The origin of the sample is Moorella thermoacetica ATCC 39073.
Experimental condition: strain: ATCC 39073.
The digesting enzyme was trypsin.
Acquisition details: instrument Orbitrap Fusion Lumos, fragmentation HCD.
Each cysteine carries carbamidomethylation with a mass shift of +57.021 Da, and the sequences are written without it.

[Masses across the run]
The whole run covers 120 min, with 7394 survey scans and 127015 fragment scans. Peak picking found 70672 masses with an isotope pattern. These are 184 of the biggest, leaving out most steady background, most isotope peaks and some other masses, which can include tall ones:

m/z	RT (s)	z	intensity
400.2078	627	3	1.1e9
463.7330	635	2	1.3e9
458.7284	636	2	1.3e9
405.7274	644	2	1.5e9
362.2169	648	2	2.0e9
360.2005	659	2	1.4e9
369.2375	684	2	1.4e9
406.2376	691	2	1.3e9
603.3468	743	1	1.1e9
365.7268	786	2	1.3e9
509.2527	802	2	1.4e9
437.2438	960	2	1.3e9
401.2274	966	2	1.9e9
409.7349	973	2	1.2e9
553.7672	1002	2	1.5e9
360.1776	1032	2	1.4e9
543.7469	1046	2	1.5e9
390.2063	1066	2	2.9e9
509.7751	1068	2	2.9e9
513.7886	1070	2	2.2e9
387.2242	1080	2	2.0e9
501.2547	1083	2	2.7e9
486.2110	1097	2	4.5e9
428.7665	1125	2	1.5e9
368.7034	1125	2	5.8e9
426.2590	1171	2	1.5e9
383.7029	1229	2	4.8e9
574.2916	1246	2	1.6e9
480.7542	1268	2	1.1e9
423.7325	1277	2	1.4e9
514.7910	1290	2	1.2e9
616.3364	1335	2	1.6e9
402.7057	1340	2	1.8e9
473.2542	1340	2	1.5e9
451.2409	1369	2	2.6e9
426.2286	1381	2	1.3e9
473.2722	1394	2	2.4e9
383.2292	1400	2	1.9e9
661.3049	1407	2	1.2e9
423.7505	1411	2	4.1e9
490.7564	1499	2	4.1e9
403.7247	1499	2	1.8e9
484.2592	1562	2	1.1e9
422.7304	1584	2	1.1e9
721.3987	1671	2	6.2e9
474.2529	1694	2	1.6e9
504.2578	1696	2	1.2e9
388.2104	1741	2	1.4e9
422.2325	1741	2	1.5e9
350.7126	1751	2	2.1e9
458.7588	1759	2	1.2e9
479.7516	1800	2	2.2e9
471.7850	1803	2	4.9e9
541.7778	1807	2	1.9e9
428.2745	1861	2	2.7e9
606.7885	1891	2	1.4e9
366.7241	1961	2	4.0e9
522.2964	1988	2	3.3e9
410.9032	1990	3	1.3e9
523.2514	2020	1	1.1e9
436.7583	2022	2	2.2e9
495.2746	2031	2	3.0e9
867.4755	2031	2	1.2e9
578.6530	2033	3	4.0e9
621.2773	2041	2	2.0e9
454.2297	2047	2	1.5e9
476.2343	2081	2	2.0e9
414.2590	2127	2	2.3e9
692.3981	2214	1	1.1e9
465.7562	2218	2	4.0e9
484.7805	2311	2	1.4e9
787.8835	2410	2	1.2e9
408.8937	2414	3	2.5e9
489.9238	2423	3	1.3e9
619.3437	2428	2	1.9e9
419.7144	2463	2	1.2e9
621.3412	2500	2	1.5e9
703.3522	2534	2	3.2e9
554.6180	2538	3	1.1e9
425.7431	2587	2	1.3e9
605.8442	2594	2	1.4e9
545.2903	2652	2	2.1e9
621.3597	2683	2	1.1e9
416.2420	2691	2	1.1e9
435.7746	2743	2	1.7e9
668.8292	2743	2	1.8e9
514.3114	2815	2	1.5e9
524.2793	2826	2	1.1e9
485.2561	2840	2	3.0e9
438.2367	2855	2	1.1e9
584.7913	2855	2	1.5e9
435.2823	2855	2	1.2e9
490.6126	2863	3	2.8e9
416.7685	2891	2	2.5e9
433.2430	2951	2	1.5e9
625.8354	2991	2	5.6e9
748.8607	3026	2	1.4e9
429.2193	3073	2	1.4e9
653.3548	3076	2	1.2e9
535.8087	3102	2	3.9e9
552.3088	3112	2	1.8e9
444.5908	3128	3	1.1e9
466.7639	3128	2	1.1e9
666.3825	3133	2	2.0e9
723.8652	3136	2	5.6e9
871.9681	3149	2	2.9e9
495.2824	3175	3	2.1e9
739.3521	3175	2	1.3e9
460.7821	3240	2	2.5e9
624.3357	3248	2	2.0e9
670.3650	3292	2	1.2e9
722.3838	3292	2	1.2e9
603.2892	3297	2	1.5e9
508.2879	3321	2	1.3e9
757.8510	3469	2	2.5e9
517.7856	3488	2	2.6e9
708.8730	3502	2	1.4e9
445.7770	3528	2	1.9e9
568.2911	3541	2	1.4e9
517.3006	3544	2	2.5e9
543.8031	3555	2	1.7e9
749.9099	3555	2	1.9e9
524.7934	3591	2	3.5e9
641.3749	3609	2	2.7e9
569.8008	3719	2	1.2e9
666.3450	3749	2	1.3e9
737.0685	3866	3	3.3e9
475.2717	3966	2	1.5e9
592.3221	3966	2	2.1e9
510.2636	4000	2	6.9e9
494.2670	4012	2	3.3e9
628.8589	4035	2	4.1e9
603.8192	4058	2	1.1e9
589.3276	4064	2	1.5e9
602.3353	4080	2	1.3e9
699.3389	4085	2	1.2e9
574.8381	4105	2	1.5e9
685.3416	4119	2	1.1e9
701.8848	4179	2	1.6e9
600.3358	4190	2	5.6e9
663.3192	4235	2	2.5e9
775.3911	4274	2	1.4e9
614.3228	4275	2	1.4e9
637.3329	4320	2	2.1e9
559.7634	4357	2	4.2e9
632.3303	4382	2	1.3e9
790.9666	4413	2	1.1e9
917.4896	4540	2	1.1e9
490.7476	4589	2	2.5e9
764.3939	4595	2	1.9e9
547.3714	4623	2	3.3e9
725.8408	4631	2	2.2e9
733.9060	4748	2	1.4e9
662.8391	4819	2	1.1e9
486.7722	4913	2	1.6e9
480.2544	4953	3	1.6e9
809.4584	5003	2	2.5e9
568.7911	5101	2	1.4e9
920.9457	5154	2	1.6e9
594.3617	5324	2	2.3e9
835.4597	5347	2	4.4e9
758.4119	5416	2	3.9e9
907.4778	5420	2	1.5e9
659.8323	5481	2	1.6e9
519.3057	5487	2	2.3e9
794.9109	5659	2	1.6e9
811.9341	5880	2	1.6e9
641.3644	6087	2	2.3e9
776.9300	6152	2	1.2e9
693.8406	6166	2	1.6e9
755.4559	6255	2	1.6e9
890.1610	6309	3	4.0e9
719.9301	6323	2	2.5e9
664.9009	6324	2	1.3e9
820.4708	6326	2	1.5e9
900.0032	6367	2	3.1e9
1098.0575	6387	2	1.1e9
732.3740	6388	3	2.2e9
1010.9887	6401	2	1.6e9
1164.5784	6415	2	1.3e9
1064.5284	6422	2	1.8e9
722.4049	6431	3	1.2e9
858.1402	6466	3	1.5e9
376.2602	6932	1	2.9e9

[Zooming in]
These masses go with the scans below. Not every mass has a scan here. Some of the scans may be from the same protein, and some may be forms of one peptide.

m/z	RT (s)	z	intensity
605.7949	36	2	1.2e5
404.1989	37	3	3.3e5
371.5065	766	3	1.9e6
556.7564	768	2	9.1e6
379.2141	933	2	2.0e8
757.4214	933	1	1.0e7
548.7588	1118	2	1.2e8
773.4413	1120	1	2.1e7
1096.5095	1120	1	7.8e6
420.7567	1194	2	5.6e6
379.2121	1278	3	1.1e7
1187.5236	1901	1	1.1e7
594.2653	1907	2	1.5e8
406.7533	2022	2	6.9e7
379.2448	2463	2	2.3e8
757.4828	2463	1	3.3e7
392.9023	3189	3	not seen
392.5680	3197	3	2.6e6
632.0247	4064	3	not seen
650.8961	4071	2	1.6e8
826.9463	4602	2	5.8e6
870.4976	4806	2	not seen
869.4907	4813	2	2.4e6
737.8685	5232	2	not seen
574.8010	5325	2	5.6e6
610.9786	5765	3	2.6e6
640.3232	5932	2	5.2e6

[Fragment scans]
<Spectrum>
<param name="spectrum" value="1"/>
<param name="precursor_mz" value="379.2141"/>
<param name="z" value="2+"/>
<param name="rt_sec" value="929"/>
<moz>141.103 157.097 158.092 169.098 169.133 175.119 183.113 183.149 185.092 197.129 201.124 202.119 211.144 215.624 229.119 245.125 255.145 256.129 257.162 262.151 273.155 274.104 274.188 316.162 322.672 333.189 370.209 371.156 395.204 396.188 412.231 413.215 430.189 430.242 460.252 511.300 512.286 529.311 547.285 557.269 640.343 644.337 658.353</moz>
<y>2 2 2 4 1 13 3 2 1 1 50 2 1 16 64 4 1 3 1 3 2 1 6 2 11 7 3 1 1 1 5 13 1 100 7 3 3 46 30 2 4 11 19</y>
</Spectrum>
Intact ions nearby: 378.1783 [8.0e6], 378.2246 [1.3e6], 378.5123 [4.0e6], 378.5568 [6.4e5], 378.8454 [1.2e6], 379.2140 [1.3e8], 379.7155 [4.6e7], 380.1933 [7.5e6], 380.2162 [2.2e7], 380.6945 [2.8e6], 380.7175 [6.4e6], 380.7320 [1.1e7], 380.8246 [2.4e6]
Proposed peptides:
  VEVPASR | 99%
What each peak is: 175.12 is y1, 262.15 is y2, 333.19 is y3, 430.24 is y4, 215.62 is y4++, 529.31 is y5, 658.35 is y6, 229.12 is b2, 158.09 is y1-NH3, 245.13 is y2-NH3, 316.16 is y3-NH3, 412.23 is y4-H2O, 413.22 is y4-NH3, 511.30 is y5-H2O, 512.29 is y5-NH3, 640.34 is y6-H2O, 201.12 is a2, 370.21 is precursor-H2O++, 141.10 is internal PA-CO, 169.10 is internal PA, 169.13 is internal VP-CO, 197.13 is internal VP, 256.13 is internal PAS

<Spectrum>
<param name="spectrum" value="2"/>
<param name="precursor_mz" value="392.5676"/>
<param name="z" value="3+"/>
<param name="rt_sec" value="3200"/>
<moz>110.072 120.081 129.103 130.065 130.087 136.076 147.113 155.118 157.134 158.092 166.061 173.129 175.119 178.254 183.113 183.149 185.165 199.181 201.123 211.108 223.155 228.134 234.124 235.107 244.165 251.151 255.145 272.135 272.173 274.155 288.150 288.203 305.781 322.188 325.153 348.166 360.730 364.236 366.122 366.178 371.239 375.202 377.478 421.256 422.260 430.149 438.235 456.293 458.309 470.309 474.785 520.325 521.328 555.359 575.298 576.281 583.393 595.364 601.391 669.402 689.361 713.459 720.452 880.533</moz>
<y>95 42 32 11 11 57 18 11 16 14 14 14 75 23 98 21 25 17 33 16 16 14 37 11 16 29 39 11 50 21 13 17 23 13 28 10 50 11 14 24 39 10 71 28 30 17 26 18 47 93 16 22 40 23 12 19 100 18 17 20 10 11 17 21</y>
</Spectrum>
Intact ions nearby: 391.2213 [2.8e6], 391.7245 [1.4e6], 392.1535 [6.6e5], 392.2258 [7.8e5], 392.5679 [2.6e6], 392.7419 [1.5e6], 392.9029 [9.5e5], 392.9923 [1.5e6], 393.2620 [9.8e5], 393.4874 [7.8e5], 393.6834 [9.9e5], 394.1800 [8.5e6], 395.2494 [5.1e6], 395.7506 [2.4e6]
Proposed peptides:
  QVDLHLVVPR | 99%
What each peak is: 175.12 is y1, 272.17 is y2, 371.24 is y3, 470.31 is y4, 583.39 is y5, 720.45 is y6, 360.73 is y6++, 474.79 is y8++, 228.13 is b2, 158.09 is y1-NH3, 255.15 is y2-NH3, 211.11 is b2-NH3, 325.15 is b3-H2O, 438.24 is b4-H2O, 575.30 is b5-H2O, 576.28 is b5-NH3, 288.15 is b5-H2O++, 689.36 is b6-NH3, 364.24 is internal LHL, 366.18 is internal DLH, 110.07 is imm(H)

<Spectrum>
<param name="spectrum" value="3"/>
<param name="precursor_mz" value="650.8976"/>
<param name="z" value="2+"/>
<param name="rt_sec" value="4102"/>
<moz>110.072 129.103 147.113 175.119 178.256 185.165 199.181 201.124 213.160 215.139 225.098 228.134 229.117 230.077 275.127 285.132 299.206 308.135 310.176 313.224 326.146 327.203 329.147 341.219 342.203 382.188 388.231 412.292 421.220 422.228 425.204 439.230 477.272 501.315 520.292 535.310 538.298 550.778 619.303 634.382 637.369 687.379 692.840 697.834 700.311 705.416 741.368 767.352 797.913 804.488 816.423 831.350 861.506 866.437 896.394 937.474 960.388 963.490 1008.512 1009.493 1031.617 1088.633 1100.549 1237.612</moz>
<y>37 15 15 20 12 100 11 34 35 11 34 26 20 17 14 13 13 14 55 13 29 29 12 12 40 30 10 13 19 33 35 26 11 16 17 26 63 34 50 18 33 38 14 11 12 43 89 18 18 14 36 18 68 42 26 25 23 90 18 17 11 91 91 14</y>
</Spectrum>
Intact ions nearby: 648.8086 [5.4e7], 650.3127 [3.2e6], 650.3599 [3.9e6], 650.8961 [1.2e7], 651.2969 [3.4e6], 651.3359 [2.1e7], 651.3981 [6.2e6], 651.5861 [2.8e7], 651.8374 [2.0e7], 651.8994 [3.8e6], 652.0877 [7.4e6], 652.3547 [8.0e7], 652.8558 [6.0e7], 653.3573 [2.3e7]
Proposed peptides:
  VLGGLGVAVISTSK | 99%
What each peak is: 147.11 is y1, 422.23 is y4, 535.31 is y5, 634.38 is y6, 705.42 is y7, 804.49 is y8, 861.51 is y9, 1031.62 is y11, 1088.63 is y12, 213.16 is b2, 327.20 is b4, 129.10 is y1-H2O, 185.17 is a2, 299.21 is a4, 228.13 is internal LGG, 341.22 is internal LGGL
Probable second peptide in the scan: DIIEMYM[Oxidation]NTR/2 at m/z 651.30, with 175.12 is y1, 229.12 is b2, 342.20 is b3, 700.31 is y5, 831.35 is y6, 960.39 is y7

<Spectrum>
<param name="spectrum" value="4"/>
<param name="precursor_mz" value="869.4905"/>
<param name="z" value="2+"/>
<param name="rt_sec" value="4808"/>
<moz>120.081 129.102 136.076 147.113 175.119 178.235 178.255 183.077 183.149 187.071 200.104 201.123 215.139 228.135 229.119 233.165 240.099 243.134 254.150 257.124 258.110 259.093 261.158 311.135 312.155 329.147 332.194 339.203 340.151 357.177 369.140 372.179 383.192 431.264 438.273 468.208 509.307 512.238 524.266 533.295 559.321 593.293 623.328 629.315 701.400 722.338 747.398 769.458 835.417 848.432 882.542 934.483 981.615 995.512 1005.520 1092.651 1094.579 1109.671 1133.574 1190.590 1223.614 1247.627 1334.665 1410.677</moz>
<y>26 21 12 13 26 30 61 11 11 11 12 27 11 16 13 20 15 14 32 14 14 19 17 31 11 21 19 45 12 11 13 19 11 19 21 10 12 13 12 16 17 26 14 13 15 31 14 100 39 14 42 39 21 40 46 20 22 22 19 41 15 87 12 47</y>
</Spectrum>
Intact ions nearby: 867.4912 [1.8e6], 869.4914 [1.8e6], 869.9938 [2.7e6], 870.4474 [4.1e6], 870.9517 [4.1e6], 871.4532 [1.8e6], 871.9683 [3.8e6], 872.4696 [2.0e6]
Proposed peptides:
  ASLEEVQVLPIQVANK | 99%
What each peak is: 147.11 is y1, 261.16 is y2, 332.19 is y3, 431.26 is y4, 559.32 is y5, 769.46 is y7, 882.54 is y8, 981.62 is y9, 1109.67 is y10, 629.32 is b6, 129.10 is y1-H2O, 1092.65 is y10-NH3, 254.15 is b3-H2O, 383.19 is b4-H2O, 512.24 is b5-H2O, 339.20 is internal PIQ, 357.18 is internal EVQ, 372.18 is internal LEE, 438.27 is internal QVLP, 509.31 is internal PIQVA
Probable second peptide in the scan: EAQYGGQAVIEGVMMR/2 at m/z 869.92, with 175.12 is y1, 329.15 is b3, 593.29 is y5, 722.34 is y6, 835.42 is y7, 934.48 is y8, 1005.52 is y9, 1247.63 is y12

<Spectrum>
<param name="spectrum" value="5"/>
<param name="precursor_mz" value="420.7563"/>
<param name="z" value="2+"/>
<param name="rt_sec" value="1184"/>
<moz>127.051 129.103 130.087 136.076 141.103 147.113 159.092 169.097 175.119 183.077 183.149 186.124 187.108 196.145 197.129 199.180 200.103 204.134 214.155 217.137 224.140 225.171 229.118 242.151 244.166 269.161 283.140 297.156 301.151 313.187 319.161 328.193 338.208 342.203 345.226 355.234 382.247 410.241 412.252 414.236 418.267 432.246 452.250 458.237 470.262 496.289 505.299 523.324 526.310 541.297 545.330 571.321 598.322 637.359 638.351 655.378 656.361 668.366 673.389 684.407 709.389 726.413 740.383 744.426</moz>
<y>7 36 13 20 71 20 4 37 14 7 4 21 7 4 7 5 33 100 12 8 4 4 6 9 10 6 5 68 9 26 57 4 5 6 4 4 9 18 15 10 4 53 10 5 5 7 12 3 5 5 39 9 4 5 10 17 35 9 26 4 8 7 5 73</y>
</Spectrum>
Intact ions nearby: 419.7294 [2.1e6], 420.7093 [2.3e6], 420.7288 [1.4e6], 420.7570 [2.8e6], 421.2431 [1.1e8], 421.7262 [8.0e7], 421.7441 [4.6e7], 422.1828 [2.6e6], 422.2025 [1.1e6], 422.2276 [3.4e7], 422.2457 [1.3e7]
Proposed peptides:
  RLPEIGR | 90%
What each peak is: 175.12 is y1, 345.23 is y3, 571.32 is y5, 684.41 is y6, 496.29 is b4
Probable second peptide in the scan: PAQILDGK/2 at m/z 421.24, with 147.11 is y1, 169.10 is b2, 204.13 is y2, 297.16 is b3, 319.16 is y3, 410.24 is b4, 432.25 is y4, 523.32 is b5, 545.33 is y5, 638.35 is b6, 673.39 is y6, 744.43 is y7

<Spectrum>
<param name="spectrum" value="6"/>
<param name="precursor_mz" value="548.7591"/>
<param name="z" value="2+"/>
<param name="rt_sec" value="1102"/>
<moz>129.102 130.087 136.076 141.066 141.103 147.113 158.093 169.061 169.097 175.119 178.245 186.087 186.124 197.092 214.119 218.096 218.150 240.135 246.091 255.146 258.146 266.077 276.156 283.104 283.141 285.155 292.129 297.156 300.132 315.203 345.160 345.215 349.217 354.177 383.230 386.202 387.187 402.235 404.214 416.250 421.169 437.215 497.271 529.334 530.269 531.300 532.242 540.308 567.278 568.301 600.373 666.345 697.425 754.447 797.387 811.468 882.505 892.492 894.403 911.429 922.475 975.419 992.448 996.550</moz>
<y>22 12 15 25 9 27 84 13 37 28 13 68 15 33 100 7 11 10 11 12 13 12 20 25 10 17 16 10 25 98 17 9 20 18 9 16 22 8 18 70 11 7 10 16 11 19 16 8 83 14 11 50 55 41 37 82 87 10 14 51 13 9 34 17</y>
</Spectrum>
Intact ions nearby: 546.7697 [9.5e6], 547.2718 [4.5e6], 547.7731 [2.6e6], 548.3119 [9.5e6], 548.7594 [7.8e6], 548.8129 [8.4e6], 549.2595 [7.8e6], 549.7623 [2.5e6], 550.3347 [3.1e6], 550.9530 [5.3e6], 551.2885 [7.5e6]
Proposed peptides:
  NANMVYQEK | 99%
What each peak is: 147.11 is y1, 276.16 is y2, 404.21 is y3, 567.28 is y4, 666.35 is y5, 797.39 is y6, 911.43 is y7, 186.09 is b2, 300.13 is b3, 129.10 is y1-H2O, 130.09 is y1-NH3, 258.15 is y2-H2O, 386.20 is y3-H2O, 387.19 is y3-NH3, 894.40 is y7-NH3, 169.06 is b2-NH3, 283.10 is b3-NH3, 158.09 is a2, 345.16 is internal NMV, 136.08 is imm(Y)
Probable second peptide in the scan: VNAGGPAITPAK/2 at m/z 548.31, with 214.12 is b2, 218.15 is y2, 285.16 is b3, 315.20 is y3, 416.25 is y4, 529.33 is y5, 600.37 is y6, 697.43 is y7, 754.45 is y8, 811.47 is y9, 882.51 is y10, 996.55 is y11

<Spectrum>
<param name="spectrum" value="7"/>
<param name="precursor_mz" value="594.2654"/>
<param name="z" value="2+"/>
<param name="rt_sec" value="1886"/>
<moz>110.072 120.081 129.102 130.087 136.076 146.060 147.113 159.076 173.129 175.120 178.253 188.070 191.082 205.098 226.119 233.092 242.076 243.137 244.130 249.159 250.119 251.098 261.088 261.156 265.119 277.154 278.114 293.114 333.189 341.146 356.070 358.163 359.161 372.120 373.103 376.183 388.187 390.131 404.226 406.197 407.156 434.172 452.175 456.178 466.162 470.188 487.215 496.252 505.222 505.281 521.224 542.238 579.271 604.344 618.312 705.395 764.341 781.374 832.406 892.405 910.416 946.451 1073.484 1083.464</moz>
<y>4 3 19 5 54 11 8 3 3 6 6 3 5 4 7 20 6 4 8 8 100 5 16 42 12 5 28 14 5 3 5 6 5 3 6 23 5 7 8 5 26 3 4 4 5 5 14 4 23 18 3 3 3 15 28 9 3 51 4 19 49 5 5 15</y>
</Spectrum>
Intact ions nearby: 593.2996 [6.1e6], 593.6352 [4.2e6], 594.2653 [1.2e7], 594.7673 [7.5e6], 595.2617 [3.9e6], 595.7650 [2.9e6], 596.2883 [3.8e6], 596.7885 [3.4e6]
Proposed peptides:
  NYEYIEDNK | 99%
What each peak is: 147.11 is y1, 261.16 is y2, 376.18 is y3, 505.22 is y4, 618.31 is y5, 781.37 is y6, 910.42 is y7, 1073.48 is y8, 278.11 is b2, 407.16 is b3, 129.10 is y1-H2O, 130.09 is y1-NH3, 244.13 is y2-NH3, 487.22 is y4-H2O, 764.34 is y6-NH3, 892.41 is y7-H2O, 261.09 is b2-NH3, 390.13 is b3-NH3, 250.12 is a2, 249.16 is internal YI-CO, 265.12 is internal YE-CO, 277.15 is internal YI, 293.11 is internal YE, 358.16 is internal IED, 388.19 is internal EYI-H2O, 406.20 is internal EYI, 456.18 is internal YEY, 521.22 is internal YIED, 136.08 is imm(Y)
Probable second peptide in the scan: TGSLHTSFNQTVTATGR/3 at m/z 593.30, with 159.08 is b2, 175.12 is y1, 333.19 is y3, 404.23 is y4, 496.25 is b5, 604.34 is y6, 705.40 is y7

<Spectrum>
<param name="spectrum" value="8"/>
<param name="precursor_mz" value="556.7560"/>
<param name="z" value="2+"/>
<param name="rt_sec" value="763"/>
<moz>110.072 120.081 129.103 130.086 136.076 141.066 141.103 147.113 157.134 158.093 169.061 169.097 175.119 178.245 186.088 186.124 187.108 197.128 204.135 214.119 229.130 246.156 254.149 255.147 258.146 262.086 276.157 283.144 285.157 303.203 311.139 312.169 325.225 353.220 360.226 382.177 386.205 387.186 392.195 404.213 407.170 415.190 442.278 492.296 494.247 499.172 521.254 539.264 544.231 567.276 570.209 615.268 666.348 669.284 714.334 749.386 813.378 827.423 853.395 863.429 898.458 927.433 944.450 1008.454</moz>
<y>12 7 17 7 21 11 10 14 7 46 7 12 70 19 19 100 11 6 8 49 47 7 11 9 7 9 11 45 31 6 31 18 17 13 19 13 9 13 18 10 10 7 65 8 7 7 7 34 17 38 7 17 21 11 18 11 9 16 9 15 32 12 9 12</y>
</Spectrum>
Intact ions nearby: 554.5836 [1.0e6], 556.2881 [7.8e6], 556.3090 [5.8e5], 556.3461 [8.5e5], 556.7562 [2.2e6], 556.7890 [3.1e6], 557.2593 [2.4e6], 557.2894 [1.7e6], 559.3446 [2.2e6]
Relative to scan 6, the neutral mass is about 15.99 Da heavier. The peaks in common include that scan's b2, y1, y2, y3, y4 and y5. Shifted by that mass: scan 6's y6 to 813.38, y7 to 927.43.
Proposed peptides:
  NANM[Oxidation]VYQEK | 99%
What each peak is: 147.11 is y1, 276.16 is y2, 404.21 is y3, 567.28 is y4, 666.35 is y5, 813.38 is y6, 927.43 is y7, 186.09 is b2, 129.10 is y1-H2O, 130.09 is y1-NH3, 258.15 is y2-H2O, 386.21 is y3-H2O, 387.19 is y3-NH3, 749.39 is y6-CH4SO, 863.43 is y7-CH4SO, 169.06 is b2-NH3, 158.09 is a2, 136.08 is imm(Y)

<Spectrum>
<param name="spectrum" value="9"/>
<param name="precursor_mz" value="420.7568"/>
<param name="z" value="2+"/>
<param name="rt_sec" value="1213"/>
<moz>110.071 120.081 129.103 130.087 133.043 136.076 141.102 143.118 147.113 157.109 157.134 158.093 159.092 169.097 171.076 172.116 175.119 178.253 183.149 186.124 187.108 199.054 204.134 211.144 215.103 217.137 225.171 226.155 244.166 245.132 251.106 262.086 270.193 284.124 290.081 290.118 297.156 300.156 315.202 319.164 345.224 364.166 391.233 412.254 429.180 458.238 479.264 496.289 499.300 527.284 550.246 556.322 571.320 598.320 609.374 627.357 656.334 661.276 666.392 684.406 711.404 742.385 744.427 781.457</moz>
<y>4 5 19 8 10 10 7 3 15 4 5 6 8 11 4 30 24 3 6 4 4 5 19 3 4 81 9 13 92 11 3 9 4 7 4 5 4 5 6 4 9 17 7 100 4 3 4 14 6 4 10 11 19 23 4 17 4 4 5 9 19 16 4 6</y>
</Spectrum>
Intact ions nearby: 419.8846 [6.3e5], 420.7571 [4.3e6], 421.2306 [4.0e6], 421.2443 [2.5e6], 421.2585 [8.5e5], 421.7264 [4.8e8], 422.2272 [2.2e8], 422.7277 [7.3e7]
The same precursor as scan 5 and at about the same time. The peaks in common include that scan's b4, y1, y3, y5 and y6.
Proposed peptides:
  RLPEIGR | 90%
What each peak is: 175.12 is y1, 345.22 is y3, 571.32 is y5, 684.41 is y6, 270.19 is b2, 496.29 is b4, 609.37 is b5, 666.39 is b6, 157.11 is y1-H2O, 158.09 is y1-NH3, 479.26 is b4-NH3
Probable second peptide in the scan: MLADPAPK/2 at m/z 421.73, with 147.11 is y1, 244.17 is y2, 245.13 is b2, 315.20 is y3, 412.25 is y4, 527.28 is y5, 598.32 is y6, 711.40 is y7

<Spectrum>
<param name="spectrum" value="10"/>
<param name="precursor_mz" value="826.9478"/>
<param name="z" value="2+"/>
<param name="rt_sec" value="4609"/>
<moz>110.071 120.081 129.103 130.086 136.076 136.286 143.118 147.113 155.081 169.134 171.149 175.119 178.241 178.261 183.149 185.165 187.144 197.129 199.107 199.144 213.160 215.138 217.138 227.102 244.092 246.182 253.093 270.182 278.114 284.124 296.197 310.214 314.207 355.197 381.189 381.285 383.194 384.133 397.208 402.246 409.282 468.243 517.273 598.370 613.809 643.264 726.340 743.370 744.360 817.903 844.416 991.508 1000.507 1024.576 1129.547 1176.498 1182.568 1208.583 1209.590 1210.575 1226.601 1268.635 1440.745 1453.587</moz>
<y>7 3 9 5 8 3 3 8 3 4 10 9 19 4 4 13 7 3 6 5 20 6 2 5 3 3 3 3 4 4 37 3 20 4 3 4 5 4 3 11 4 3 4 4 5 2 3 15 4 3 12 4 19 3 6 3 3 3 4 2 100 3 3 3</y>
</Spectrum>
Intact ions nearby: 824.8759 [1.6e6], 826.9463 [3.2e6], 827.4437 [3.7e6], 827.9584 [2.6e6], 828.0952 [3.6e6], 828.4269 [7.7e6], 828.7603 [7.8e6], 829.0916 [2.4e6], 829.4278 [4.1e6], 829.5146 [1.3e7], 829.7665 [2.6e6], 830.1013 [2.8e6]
Proposed peptides:
  VLTIPEGVTPEDLNR | 99%
What each peak is: 175.12 is y1, 402.25 is y3, 517.27 is y4, 743.37 is y6, 844.42 is y7, 1000.51 is y9, 1129.55 is y10, 1226.60 is y11, 613.81 is y11++, 1440.75 is y13, 213.16 is b2, 314.21 is b3, 726.34 is y6-NH3, 1208.58 is y11-H2O, 296.20 is b3-H2O, 409.28 is b4-H2O, 185.17 is a2, 187.14 is internal LT-CO, 197.13 is internal LT-H2O, 199.11 is internal TP, 215.14 is internal LT, 227.10 is internal PE, 284.12 is internal PEG, 355.20 is internal GVTP, 383.19 is internal PEGV, 397.21 is internal IPEG, 1209.59 is y11-H2O iso1

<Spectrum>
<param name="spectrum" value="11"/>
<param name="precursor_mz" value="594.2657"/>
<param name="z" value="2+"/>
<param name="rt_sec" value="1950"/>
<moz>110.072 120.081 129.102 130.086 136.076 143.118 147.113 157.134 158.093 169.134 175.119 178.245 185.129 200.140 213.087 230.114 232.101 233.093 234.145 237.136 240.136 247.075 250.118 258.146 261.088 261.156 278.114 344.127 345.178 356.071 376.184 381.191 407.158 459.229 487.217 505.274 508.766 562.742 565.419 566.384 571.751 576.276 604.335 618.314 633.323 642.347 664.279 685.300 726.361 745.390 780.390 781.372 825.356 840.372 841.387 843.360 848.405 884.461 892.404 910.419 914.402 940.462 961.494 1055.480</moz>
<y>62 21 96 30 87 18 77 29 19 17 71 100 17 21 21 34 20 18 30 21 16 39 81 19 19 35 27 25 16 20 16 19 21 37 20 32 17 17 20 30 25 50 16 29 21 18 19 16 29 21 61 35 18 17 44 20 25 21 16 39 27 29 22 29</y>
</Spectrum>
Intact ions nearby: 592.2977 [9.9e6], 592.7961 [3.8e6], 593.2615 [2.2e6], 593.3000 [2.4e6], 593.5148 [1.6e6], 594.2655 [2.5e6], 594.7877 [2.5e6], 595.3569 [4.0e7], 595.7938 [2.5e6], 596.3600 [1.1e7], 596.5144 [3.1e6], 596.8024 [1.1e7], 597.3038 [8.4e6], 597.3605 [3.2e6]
The same precursor as scan 7. Shared peaks include that scan's b2, b3, y1, y2, y3, y5, y6 and y7.
Proposed peptides:
  NYEYIEDNK | 99%
What each peak is: 147.11 is y1, 261.16 is y2, 376.18 is y3, 618.31 is y5, 781.37 is y6, 910.42 is y7, 278.11 is b2, 407.16 is b3, 129.10 is y1-H2O, 130.09 is y1-NH3, 487.22 is y4-H2O, 892.40 is y7-H2O, 1055.48 is y8-H2O, 261.09 is b2-NH3, 250.12 is a2, 136.08 is imm(Y)

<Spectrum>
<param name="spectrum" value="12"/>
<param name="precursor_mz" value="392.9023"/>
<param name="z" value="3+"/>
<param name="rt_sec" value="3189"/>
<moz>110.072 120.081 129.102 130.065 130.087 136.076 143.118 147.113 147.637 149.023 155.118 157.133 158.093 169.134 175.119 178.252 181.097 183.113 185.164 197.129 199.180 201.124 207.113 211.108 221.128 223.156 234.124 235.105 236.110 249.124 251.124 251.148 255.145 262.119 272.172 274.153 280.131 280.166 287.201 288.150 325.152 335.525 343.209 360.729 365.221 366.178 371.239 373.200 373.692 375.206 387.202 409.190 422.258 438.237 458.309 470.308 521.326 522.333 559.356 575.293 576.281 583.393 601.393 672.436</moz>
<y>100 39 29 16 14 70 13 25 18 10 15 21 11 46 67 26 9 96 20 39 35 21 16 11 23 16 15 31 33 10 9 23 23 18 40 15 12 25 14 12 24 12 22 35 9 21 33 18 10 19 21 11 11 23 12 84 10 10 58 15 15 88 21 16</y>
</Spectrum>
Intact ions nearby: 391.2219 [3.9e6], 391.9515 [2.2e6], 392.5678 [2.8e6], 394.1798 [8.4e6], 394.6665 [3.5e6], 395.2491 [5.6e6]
Proposed peptides:
  QVDLHLVVPR as its M+1 isotope | 99%
What each peak is: 175.12 is y1, 272.17 is y2, 371.24 is y3, 470.31 is y4, 583.39 is y5, 360.73 is y6++, 158.09 is y1-NH3, 255.15 is y2-NH3, 211.11 is b2-NH3, 325.15 is b3-H2O, 438.24 is b4-H2O, 575.29 is b5-H2O, 576.28 is b5-NH3, 288.15 is b5-H2O++, 366.18 is internal DLH, 110.07 is imm(H)

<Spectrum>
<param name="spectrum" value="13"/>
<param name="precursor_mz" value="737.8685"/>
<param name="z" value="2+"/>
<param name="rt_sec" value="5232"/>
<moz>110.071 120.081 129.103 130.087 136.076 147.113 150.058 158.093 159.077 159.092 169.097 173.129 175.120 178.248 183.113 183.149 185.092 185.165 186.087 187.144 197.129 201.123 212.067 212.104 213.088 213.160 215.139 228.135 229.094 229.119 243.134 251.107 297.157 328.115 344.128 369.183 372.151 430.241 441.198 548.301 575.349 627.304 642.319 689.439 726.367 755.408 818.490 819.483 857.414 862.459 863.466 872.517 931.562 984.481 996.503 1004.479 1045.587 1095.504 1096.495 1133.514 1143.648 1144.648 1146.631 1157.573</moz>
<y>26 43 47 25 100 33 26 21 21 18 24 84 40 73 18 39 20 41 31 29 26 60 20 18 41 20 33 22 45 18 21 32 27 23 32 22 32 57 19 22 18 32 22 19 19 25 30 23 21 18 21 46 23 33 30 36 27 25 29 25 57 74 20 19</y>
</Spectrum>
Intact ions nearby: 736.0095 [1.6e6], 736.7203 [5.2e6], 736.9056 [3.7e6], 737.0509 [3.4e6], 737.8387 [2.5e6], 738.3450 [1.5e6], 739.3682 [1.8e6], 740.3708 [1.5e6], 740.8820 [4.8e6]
Proposed peptides: unknown

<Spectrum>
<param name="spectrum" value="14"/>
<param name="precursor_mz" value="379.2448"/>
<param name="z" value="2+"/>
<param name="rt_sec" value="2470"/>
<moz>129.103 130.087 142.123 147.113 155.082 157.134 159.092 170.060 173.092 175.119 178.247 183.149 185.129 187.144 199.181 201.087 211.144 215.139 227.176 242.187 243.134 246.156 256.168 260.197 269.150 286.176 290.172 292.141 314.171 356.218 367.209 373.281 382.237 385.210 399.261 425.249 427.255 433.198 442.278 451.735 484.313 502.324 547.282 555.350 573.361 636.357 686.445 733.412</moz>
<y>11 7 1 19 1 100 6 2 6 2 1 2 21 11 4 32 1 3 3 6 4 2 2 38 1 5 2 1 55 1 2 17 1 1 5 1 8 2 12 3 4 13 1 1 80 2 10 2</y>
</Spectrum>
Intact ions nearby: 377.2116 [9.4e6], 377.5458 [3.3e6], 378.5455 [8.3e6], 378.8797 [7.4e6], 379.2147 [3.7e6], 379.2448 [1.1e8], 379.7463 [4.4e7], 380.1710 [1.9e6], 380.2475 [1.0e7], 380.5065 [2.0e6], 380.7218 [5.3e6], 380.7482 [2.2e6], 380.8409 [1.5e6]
Proposed peptides:
  ALAEILK | 99%
What each peak is: 147.11 is y1, 260.20 is y2, 373.28 is y3, 502.32 is y4, 573.36 is y5, 686.45 is y6, 185.13 is b2, 256.17 is b3, 385.21 is b4, 129.10 is y1-H2O, 130.09 is y1-NH3, 242.19 is y2-H2O, 484.31 is y4-H2O, 555.35 is y5-H2O, 157.13 is a2, 173.09 is internal AE-CO, 199.18 is internal IL-CO, 201.09 is internal AE, 215.14 is internal EI-CO, 227.18 is internal IL, 243.13 is internal EI, 314.17 is internal LAE, 356.22 is internal EIL, 427.26 is internal LAEI

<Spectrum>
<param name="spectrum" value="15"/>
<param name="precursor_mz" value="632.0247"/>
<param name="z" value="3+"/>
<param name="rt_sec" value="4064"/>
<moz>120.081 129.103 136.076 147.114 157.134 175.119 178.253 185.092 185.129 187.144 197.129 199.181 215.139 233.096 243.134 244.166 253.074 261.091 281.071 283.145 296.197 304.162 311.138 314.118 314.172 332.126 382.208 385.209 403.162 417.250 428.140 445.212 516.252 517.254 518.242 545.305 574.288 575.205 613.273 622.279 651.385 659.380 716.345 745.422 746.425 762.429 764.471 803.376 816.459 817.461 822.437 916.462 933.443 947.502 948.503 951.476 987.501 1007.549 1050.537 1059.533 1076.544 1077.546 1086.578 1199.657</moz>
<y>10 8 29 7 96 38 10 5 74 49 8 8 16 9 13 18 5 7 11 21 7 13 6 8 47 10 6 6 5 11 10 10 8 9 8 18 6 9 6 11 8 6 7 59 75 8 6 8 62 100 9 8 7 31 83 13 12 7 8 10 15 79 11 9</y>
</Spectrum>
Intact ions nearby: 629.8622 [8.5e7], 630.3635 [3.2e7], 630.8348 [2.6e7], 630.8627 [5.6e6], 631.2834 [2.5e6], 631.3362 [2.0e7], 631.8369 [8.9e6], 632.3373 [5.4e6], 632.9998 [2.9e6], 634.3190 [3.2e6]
Proposed peptides: none found
Part of the spectrum fits: ALEMALSQIER/2 at m/z 630.83, with 175.12 is y1, 185.13 is b2, 304.16 is y2, 314.17 is b3, 445.21 is b4, 516.25 is b5, 545.31 is y4, 745.42 is y6, 816.46 is y7, 947.50 is y8, 1076.54 is y9

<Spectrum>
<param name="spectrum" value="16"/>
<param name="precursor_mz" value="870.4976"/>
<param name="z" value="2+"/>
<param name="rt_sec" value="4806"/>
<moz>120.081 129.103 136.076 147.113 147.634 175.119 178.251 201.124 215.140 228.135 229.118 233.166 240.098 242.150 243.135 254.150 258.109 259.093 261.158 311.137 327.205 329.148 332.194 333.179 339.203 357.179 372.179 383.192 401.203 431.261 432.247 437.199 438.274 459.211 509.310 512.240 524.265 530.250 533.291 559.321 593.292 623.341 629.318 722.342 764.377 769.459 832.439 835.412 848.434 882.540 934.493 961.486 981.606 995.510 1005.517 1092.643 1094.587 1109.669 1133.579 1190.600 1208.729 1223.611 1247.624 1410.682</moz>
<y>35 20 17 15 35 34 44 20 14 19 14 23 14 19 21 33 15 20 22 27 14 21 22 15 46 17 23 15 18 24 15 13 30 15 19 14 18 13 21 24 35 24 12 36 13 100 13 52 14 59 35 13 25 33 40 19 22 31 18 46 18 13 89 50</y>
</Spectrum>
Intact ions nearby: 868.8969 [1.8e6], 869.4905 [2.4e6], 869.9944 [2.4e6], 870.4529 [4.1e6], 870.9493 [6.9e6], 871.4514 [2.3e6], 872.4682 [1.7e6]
Proposed peptides:
  ASLEEVQVLPIQVANK as its M+2 isotope | 99%
What each peak is: 147.11 is y1, 261.16 is y2, 332.19 is y3, 431.26 is y4, 559.32 is y5, 769.46 is y7, 882.54 is y8, 981.61 is y9, 1109.67 is y10, 1208.73 is y11, 401.20 is b4, 530.25 is b5, 629.32 is b6, 129.10 is y1-H2O, 1092.64 is y10-NH3, 254.15 is b3-H2O, 383.19 is b4-H2O, 512.24 is b5-H2O, 327.21 is internal VQV, 339.20 is internal PIQ, 357.18 is internal EVQ, 372.18 is internal LEE, 438.27 is internal QVLP, 459.21 is internal SLEE, 509.31 is internal PIQVA

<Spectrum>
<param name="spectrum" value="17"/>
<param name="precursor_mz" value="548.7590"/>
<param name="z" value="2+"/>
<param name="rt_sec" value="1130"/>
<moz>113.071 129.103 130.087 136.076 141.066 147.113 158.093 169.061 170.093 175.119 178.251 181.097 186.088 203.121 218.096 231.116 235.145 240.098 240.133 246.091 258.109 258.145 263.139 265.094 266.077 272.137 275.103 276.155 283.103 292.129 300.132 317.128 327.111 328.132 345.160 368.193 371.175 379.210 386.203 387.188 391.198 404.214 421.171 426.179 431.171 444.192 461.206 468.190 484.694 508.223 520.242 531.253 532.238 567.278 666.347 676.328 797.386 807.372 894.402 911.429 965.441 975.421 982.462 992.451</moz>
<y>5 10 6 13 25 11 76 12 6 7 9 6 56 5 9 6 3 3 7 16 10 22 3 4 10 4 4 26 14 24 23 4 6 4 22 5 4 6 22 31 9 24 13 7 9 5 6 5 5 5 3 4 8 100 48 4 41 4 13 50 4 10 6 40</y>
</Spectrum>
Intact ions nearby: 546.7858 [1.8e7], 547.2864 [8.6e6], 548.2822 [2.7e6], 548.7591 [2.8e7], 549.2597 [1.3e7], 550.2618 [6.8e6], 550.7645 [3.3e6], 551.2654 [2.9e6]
Same precursor as scan 6 and at about the same time. The peaks in common include scan 6's b3, y1, y2, y3, y4, y5, y6 and y7.
Proposed peptides:
  NANMVYQEK | 99%
What each peak is: 147.11 is y1, 276.16 is y2, 404.21 is y3, 567.28 is y4, 666.35 is y5, 797.39 is y6, 911.43 is y7, 982.46 is y8, 186.09 is b2, 300.13 is b3, 431.17 is b4, 129.10 is y1-H2O, 130.09 is y1-NH3, 258.15 is y2-H2O, 386.20 is y3-H2O, 387.19 is y3-NH3, 894.40 is y7-NH3, 965.44 is y8-NH3, 169.06 is b2-NH3, 283.10 is b3-NH3, 158.09 is a2, 272.14 is a3, 203.12 is internal MV-CO, 218.10 is internal NM-CO, 231.12 is internal MV, 235.15 is internal VY-CO, 240.10 is internal QE-H2O, 246.09 is internal NM, 258.11 is internal QE, 263.14 is internal VY, 292.13 is internal YQ, 317.13 is internal ANM, 345.16 is internal NMV, 391.20 is internal VYQ, 421.17 is internal YQE, 508.22 is internal NMVY, 520.24 is internal VYQE, 136.08 is imm(Y)

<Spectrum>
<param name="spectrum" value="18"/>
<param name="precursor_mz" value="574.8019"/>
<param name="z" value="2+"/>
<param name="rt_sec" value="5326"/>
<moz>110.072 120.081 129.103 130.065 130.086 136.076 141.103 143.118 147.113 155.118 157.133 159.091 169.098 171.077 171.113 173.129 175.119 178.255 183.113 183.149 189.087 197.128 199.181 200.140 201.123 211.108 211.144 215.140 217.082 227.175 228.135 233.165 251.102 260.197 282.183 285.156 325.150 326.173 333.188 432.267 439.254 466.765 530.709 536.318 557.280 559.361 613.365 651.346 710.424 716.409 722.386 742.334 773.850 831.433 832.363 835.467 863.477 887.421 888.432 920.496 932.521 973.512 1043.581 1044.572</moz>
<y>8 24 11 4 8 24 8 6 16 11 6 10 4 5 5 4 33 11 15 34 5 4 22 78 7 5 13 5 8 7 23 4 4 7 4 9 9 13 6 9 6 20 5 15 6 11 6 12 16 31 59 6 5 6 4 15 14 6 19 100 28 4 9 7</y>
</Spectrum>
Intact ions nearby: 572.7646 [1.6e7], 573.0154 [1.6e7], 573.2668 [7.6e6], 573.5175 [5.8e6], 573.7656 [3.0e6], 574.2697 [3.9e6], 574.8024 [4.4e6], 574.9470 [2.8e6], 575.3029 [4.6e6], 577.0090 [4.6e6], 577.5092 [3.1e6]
Proposed peptides:
  TDPIADFLTR | 99%
What each peak is: 175.12 is y1, 536.32 is y4, 651.35 is y5, 326.17 is y5++, 722.39 is y6, 835.47 is y7, 932.52 is y8, 466.77 is y8++, 217.08 is b2, 742.33 is b7-H2O, 189.09 is a2, 282.18 is internal PIA, 120.08 is imm(F)

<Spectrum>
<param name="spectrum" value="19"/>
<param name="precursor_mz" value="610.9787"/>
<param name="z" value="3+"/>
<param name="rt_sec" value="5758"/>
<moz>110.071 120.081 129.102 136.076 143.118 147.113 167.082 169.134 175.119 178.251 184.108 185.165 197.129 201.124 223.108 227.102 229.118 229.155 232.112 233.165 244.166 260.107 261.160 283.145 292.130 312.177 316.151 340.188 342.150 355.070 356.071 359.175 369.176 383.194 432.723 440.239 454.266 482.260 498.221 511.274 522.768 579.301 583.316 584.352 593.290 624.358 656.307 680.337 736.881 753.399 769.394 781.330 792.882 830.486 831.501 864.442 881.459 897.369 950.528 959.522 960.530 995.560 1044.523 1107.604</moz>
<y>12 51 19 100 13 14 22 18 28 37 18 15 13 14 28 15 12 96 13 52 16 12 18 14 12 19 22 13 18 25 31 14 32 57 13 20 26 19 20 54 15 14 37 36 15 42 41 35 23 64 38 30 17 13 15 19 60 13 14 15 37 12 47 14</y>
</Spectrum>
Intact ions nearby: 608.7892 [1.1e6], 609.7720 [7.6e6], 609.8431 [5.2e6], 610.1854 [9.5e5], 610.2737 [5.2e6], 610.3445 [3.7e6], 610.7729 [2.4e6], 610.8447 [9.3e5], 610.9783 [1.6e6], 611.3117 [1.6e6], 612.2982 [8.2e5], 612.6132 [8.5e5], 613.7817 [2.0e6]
Proposed peptides:
  QMVLSDIYQELAQHR | 99%
What each peak is: 175.12 is y1, 312.18 is y2, 440.24 is y3, 511.27 is y4, 624.36 is y5, 753.40 is y6, 881.46 is y7, 1044.52 is y8, 522.77 is y8++, 579.30 is y9++, 680.34 is y11++, 736.88 is y12++, 260.11 is b2, 359.18 is b3, 432.72 is y7-NH3++, 342.15 is b3-NH3, 656.31 is b6-H2O, 769.39 is b7-H2O, 232.11 is a2, 201.12 is internal LS, 229.12 is internal DI, 292.13 is internal YQ, 316.15 is internal LSD, 110.07 is imm(H), 136.08 is imm(Y)

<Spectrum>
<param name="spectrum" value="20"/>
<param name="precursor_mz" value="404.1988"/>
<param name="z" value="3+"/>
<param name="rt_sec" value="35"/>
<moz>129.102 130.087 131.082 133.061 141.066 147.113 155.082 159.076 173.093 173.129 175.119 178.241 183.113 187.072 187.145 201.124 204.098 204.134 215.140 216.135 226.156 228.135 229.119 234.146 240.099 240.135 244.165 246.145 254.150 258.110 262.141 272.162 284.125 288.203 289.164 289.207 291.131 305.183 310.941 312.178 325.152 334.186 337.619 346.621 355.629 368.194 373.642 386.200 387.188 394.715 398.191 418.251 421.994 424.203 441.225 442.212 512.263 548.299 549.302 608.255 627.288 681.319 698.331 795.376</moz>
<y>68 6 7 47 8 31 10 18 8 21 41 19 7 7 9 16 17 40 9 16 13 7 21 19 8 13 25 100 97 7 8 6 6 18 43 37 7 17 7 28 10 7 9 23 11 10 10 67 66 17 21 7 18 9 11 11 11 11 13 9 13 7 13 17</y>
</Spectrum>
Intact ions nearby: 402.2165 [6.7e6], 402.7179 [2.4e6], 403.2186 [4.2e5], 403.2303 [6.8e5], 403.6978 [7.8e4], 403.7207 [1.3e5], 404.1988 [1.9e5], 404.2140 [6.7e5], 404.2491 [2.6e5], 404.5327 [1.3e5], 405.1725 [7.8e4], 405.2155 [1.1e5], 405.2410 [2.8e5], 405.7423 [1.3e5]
Proposed peptides:
  EASKPADAEHR | 90%
What each peak is: 175.12 is y1, 312.18 is y2, 441.23 is y3, 512.26 is y4, 627.29 is y5, 698.33 is y6, 795.38 is y7, 398.19 is y7++, 681.32 is b7-H2O, 173.09 is a2

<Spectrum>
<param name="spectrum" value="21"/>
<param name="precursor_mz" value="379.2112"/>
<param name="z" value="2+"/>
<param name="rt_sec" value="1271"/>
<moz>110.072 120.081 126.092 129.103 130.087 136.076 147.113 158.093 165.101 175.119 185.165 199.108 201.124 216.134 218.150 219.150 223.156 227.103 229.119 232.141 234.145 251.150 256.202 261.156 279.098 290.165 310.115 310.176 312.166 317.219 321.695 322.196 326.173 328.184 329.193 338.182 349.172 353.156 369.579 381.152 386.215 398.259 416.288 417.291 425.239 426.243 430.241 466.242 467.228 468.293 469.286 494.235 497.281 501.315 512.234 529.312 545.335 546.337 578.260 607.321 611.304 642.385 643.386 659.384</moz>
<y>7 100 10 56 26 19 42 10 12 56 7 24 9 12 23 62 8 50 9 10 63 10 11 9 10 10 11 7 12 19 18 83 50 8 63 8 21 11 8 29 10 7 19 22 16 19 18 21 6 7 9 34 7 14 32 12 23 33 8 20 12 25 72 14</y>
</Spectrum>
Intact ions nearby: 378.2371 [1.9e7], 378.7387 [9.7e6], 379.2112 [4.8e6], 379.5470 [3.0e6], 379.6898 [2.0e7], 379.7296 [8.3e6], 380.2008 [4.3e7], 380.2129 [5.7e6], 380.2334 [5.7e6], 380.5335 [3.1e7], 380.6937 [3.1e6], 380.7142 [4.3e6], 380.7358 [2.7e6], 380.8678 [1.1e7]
Same precursor as scan 1, but 6 min later. The peaks in common include that scan's b2, y1, y4 and y5.
Proposed peptides:
  VEVPASR | 60%
  something else | 40%
What each peak is: 175.12 is y1, 430.24 is y4, 529.31 is y5, 229.12 is b2, 328.18 is b3, 425.24 is b4, 158.09 is y1-NH3, 310.18 is b3-H2O, 201.12 is a2
Probable second peptide in the scan: AGDHIIVTPGR/3 at m/z 379.21, with 232.14 is y2, 329.19 is y3, 381.15 is b4, 494.24 is b5, 607.32 is b6

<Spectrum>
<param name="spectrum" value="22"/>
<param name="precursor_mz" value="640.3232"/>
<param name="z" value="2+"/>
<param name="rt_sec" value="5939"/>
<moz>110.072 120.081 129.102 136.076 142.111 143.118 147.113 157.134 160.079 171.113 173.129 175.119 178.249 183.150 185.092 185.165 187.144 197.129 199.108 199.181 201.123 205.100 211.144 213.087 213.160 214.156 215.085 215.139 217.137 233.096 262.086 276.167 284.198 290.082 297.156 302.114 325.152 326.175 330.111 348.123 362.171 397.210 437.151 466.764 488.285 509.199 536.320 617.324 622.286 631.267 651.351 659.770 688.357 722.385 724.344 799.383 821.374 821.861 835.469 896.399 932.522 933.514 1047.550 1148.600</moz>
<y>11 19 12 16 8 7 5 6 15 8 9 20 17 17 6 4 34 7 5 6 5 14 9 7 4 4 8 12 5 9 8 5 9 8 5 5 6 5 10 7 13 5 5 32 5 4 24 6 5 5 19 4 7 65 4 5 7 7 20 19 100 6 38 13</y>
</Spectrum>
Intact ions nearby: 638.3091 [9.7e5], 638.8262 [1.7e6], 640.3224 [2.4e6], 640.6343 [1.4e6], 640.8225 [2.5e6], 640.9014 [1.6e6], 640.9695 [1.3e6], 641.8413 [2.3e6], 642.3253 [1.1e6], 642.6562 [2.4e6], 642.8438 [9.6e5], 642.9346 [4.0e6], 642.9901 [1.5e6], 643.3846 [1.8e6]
Against scan 18, this peptide measures about 131.04 Da heavier. Shared peaks include scan 18's y1, y4, y5, y5++, y6, y7, y8 and y8++. Moved by the same mass: that scan's b2 to 348.12 (b3 here).
Proposed peptides:
  MTDPIADFLTR | 99%
What each peak is: 175.12 is y1, 276.17 is y2, 536.32 is y4, 651.35 is y5, 326.18 is y5++, 722.39 is y6, 835.47 is y7, 932.52 is y8, 466.76 is y8++, 1047.55 is y9, 1148.60 is y10, 233.10 is b2, 348.12 is b3, 215.09 is b2-H2O, 330.11 is b3-H2O, 205.10 is a2, 183.15 is internal PI-CO, 185.09 is internal DP-CO, 187.14 is internal LT-CO, 197.13 is internal LT-H2O, 211.14 is internal PI, 213.09 is internal DP, 215.14 is internal LT, 397.21 is internal DPIA, 120.08 is imm(F)

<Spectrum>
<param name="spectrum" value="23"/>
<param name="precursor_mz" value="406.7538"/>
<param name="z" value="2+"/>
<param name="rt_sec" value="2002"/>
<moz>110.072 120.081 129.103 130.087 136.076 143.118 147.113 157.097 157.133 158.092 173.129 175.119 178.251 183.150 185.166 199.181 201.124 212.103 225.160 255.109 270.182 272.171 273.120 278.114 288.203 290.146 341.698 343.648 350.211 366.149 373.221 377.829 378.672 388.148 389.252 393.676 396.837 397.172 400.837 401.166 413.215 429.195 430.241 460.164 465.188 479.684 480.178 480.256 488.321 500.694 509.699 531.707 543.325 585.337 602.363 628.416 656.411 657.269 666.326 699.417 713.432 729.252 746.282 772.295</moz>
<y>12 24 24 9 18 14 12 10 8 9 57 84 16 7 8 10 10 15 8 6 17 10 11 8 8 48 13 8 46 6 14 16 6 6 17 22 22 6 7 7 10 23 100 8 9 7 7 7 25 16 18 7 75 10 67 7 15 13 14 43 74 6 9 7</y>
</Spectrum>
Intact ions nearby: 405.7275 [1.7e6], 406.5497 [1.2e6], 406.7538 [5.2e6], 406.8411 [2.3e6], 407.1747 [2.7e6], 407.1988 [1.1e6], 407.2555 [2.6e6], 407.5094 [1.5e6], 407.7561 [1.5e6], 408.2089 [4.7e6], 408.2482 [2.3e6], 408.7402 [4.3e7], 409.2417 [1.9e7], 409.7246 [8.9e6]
Proposed peptides:
  VGLLGPTR | 95%
What each peak is: 175.12 is y1, 373.22 is y3, 430.24 is y4, 543.33 is y5, 656.41 is y6, 713.43 is y7, 157.10 is b2, 270.18 is b3, 158.09 is y1-NH3, 413.22 is y4-NH3, 129.10 is a2
Probable second peptide in the scan: IPNVTIR/2 at m/z 406.75, with 288.20 is y2, 389.25 is y3, 488.32 is y4, 602.36 is y5, 699.42 is y6

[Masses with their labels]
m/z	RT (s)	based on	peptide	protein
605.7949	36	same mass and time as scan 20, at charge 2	EASKPADAEHR	Cation diffusion facilitator family transporter (Q2RHV4)
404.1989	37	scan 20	EASKPADAEHR	Cation diffusion facilitator family transporter (Q2RHV4)
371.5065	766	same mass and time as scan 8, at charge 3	NANM[Oxidation]VYQEK	rpsH
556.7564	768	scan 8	NANM[Oxidation]VYQEK	rpsH
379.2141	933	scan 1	VEVPASR	rpsH
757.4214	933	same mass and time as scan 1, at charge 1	VEVPASR	rpsH
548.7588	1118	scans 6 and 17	NANMVYQEK	rpsH
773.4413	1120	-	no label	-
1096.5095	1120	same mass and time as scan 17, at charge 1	NANMVYQEK	rpsH
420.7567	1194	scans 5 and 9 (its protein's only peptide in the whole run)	RLPEIGR	Sec-independent translocation protein mttA/Hcf106 (Q2RK46) (rests on one peptide)
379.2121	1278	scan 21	VEVPASR (uncertain)	rpsH, if the peptide is right
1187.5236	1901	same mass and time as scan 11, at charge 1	NYEYIEDNK	rpsH
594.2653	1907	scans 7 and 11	NYEYIEDNK	rpsH
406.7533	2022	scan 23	VGLLGPTR	hrcA
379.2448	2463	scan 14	ALAEILK	rpsH
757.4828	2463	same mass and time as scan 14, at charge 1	ALAEILK	rpsH
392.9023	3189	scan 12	QVDLHLVVPR as its M+1 isotope	Cation diffusion facilitator family transporter (Q2RHV4)
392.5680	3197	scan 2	QVDLHLVVPR	Cation diffusion facilitator family transporter (Q2RHV4)
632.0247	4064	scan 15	no label	-
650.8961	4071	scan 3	VLGGLGVAVISTSK	rpsH
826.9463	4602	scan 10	VLTIPEGVTPEDLNR	hrcA
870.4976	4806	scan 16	ASLEEVQVLPIQVANK as its M+2 isotope	hrcA
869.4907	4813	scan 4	ASLEEVQVLPIQVANK	hrcA
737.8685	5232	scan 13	no label	-
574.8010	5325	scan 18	TDPIADFLTR	rpsH
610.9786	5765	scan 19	QMVLSDIYQELAQHR	hrcA
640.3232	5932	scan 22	MTDPIADFLTR	rpsH

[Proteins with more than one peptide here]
- Scans 1, 3, 6, 7, 8, 11, 14, 17, 18 and 22: 7 peptides of Small ribosomal subunit protein uS8 (rpsH, Q2RFR1). These scans cover residues 1-11, 14-29, 33-39, 46-54 and 95-108 of its 130 residues. Scan 21 may belong here too.
- Scans 2, 12 and 20: 2 peptides of Cation diffusion facilitator family transporter (Moth_1683, Q2RHV4). These scans cover residues 57-67 and 242-251 of its 308 residues.
- Scans 4, 10, 16, 19 and 23: 4 peptides of Heat-inducible transcription repressor HrcA (hrcA, Q2RKX6). These scans cover residues 133-148, 164-178, 197-211 and 311-318 of its 344 residues.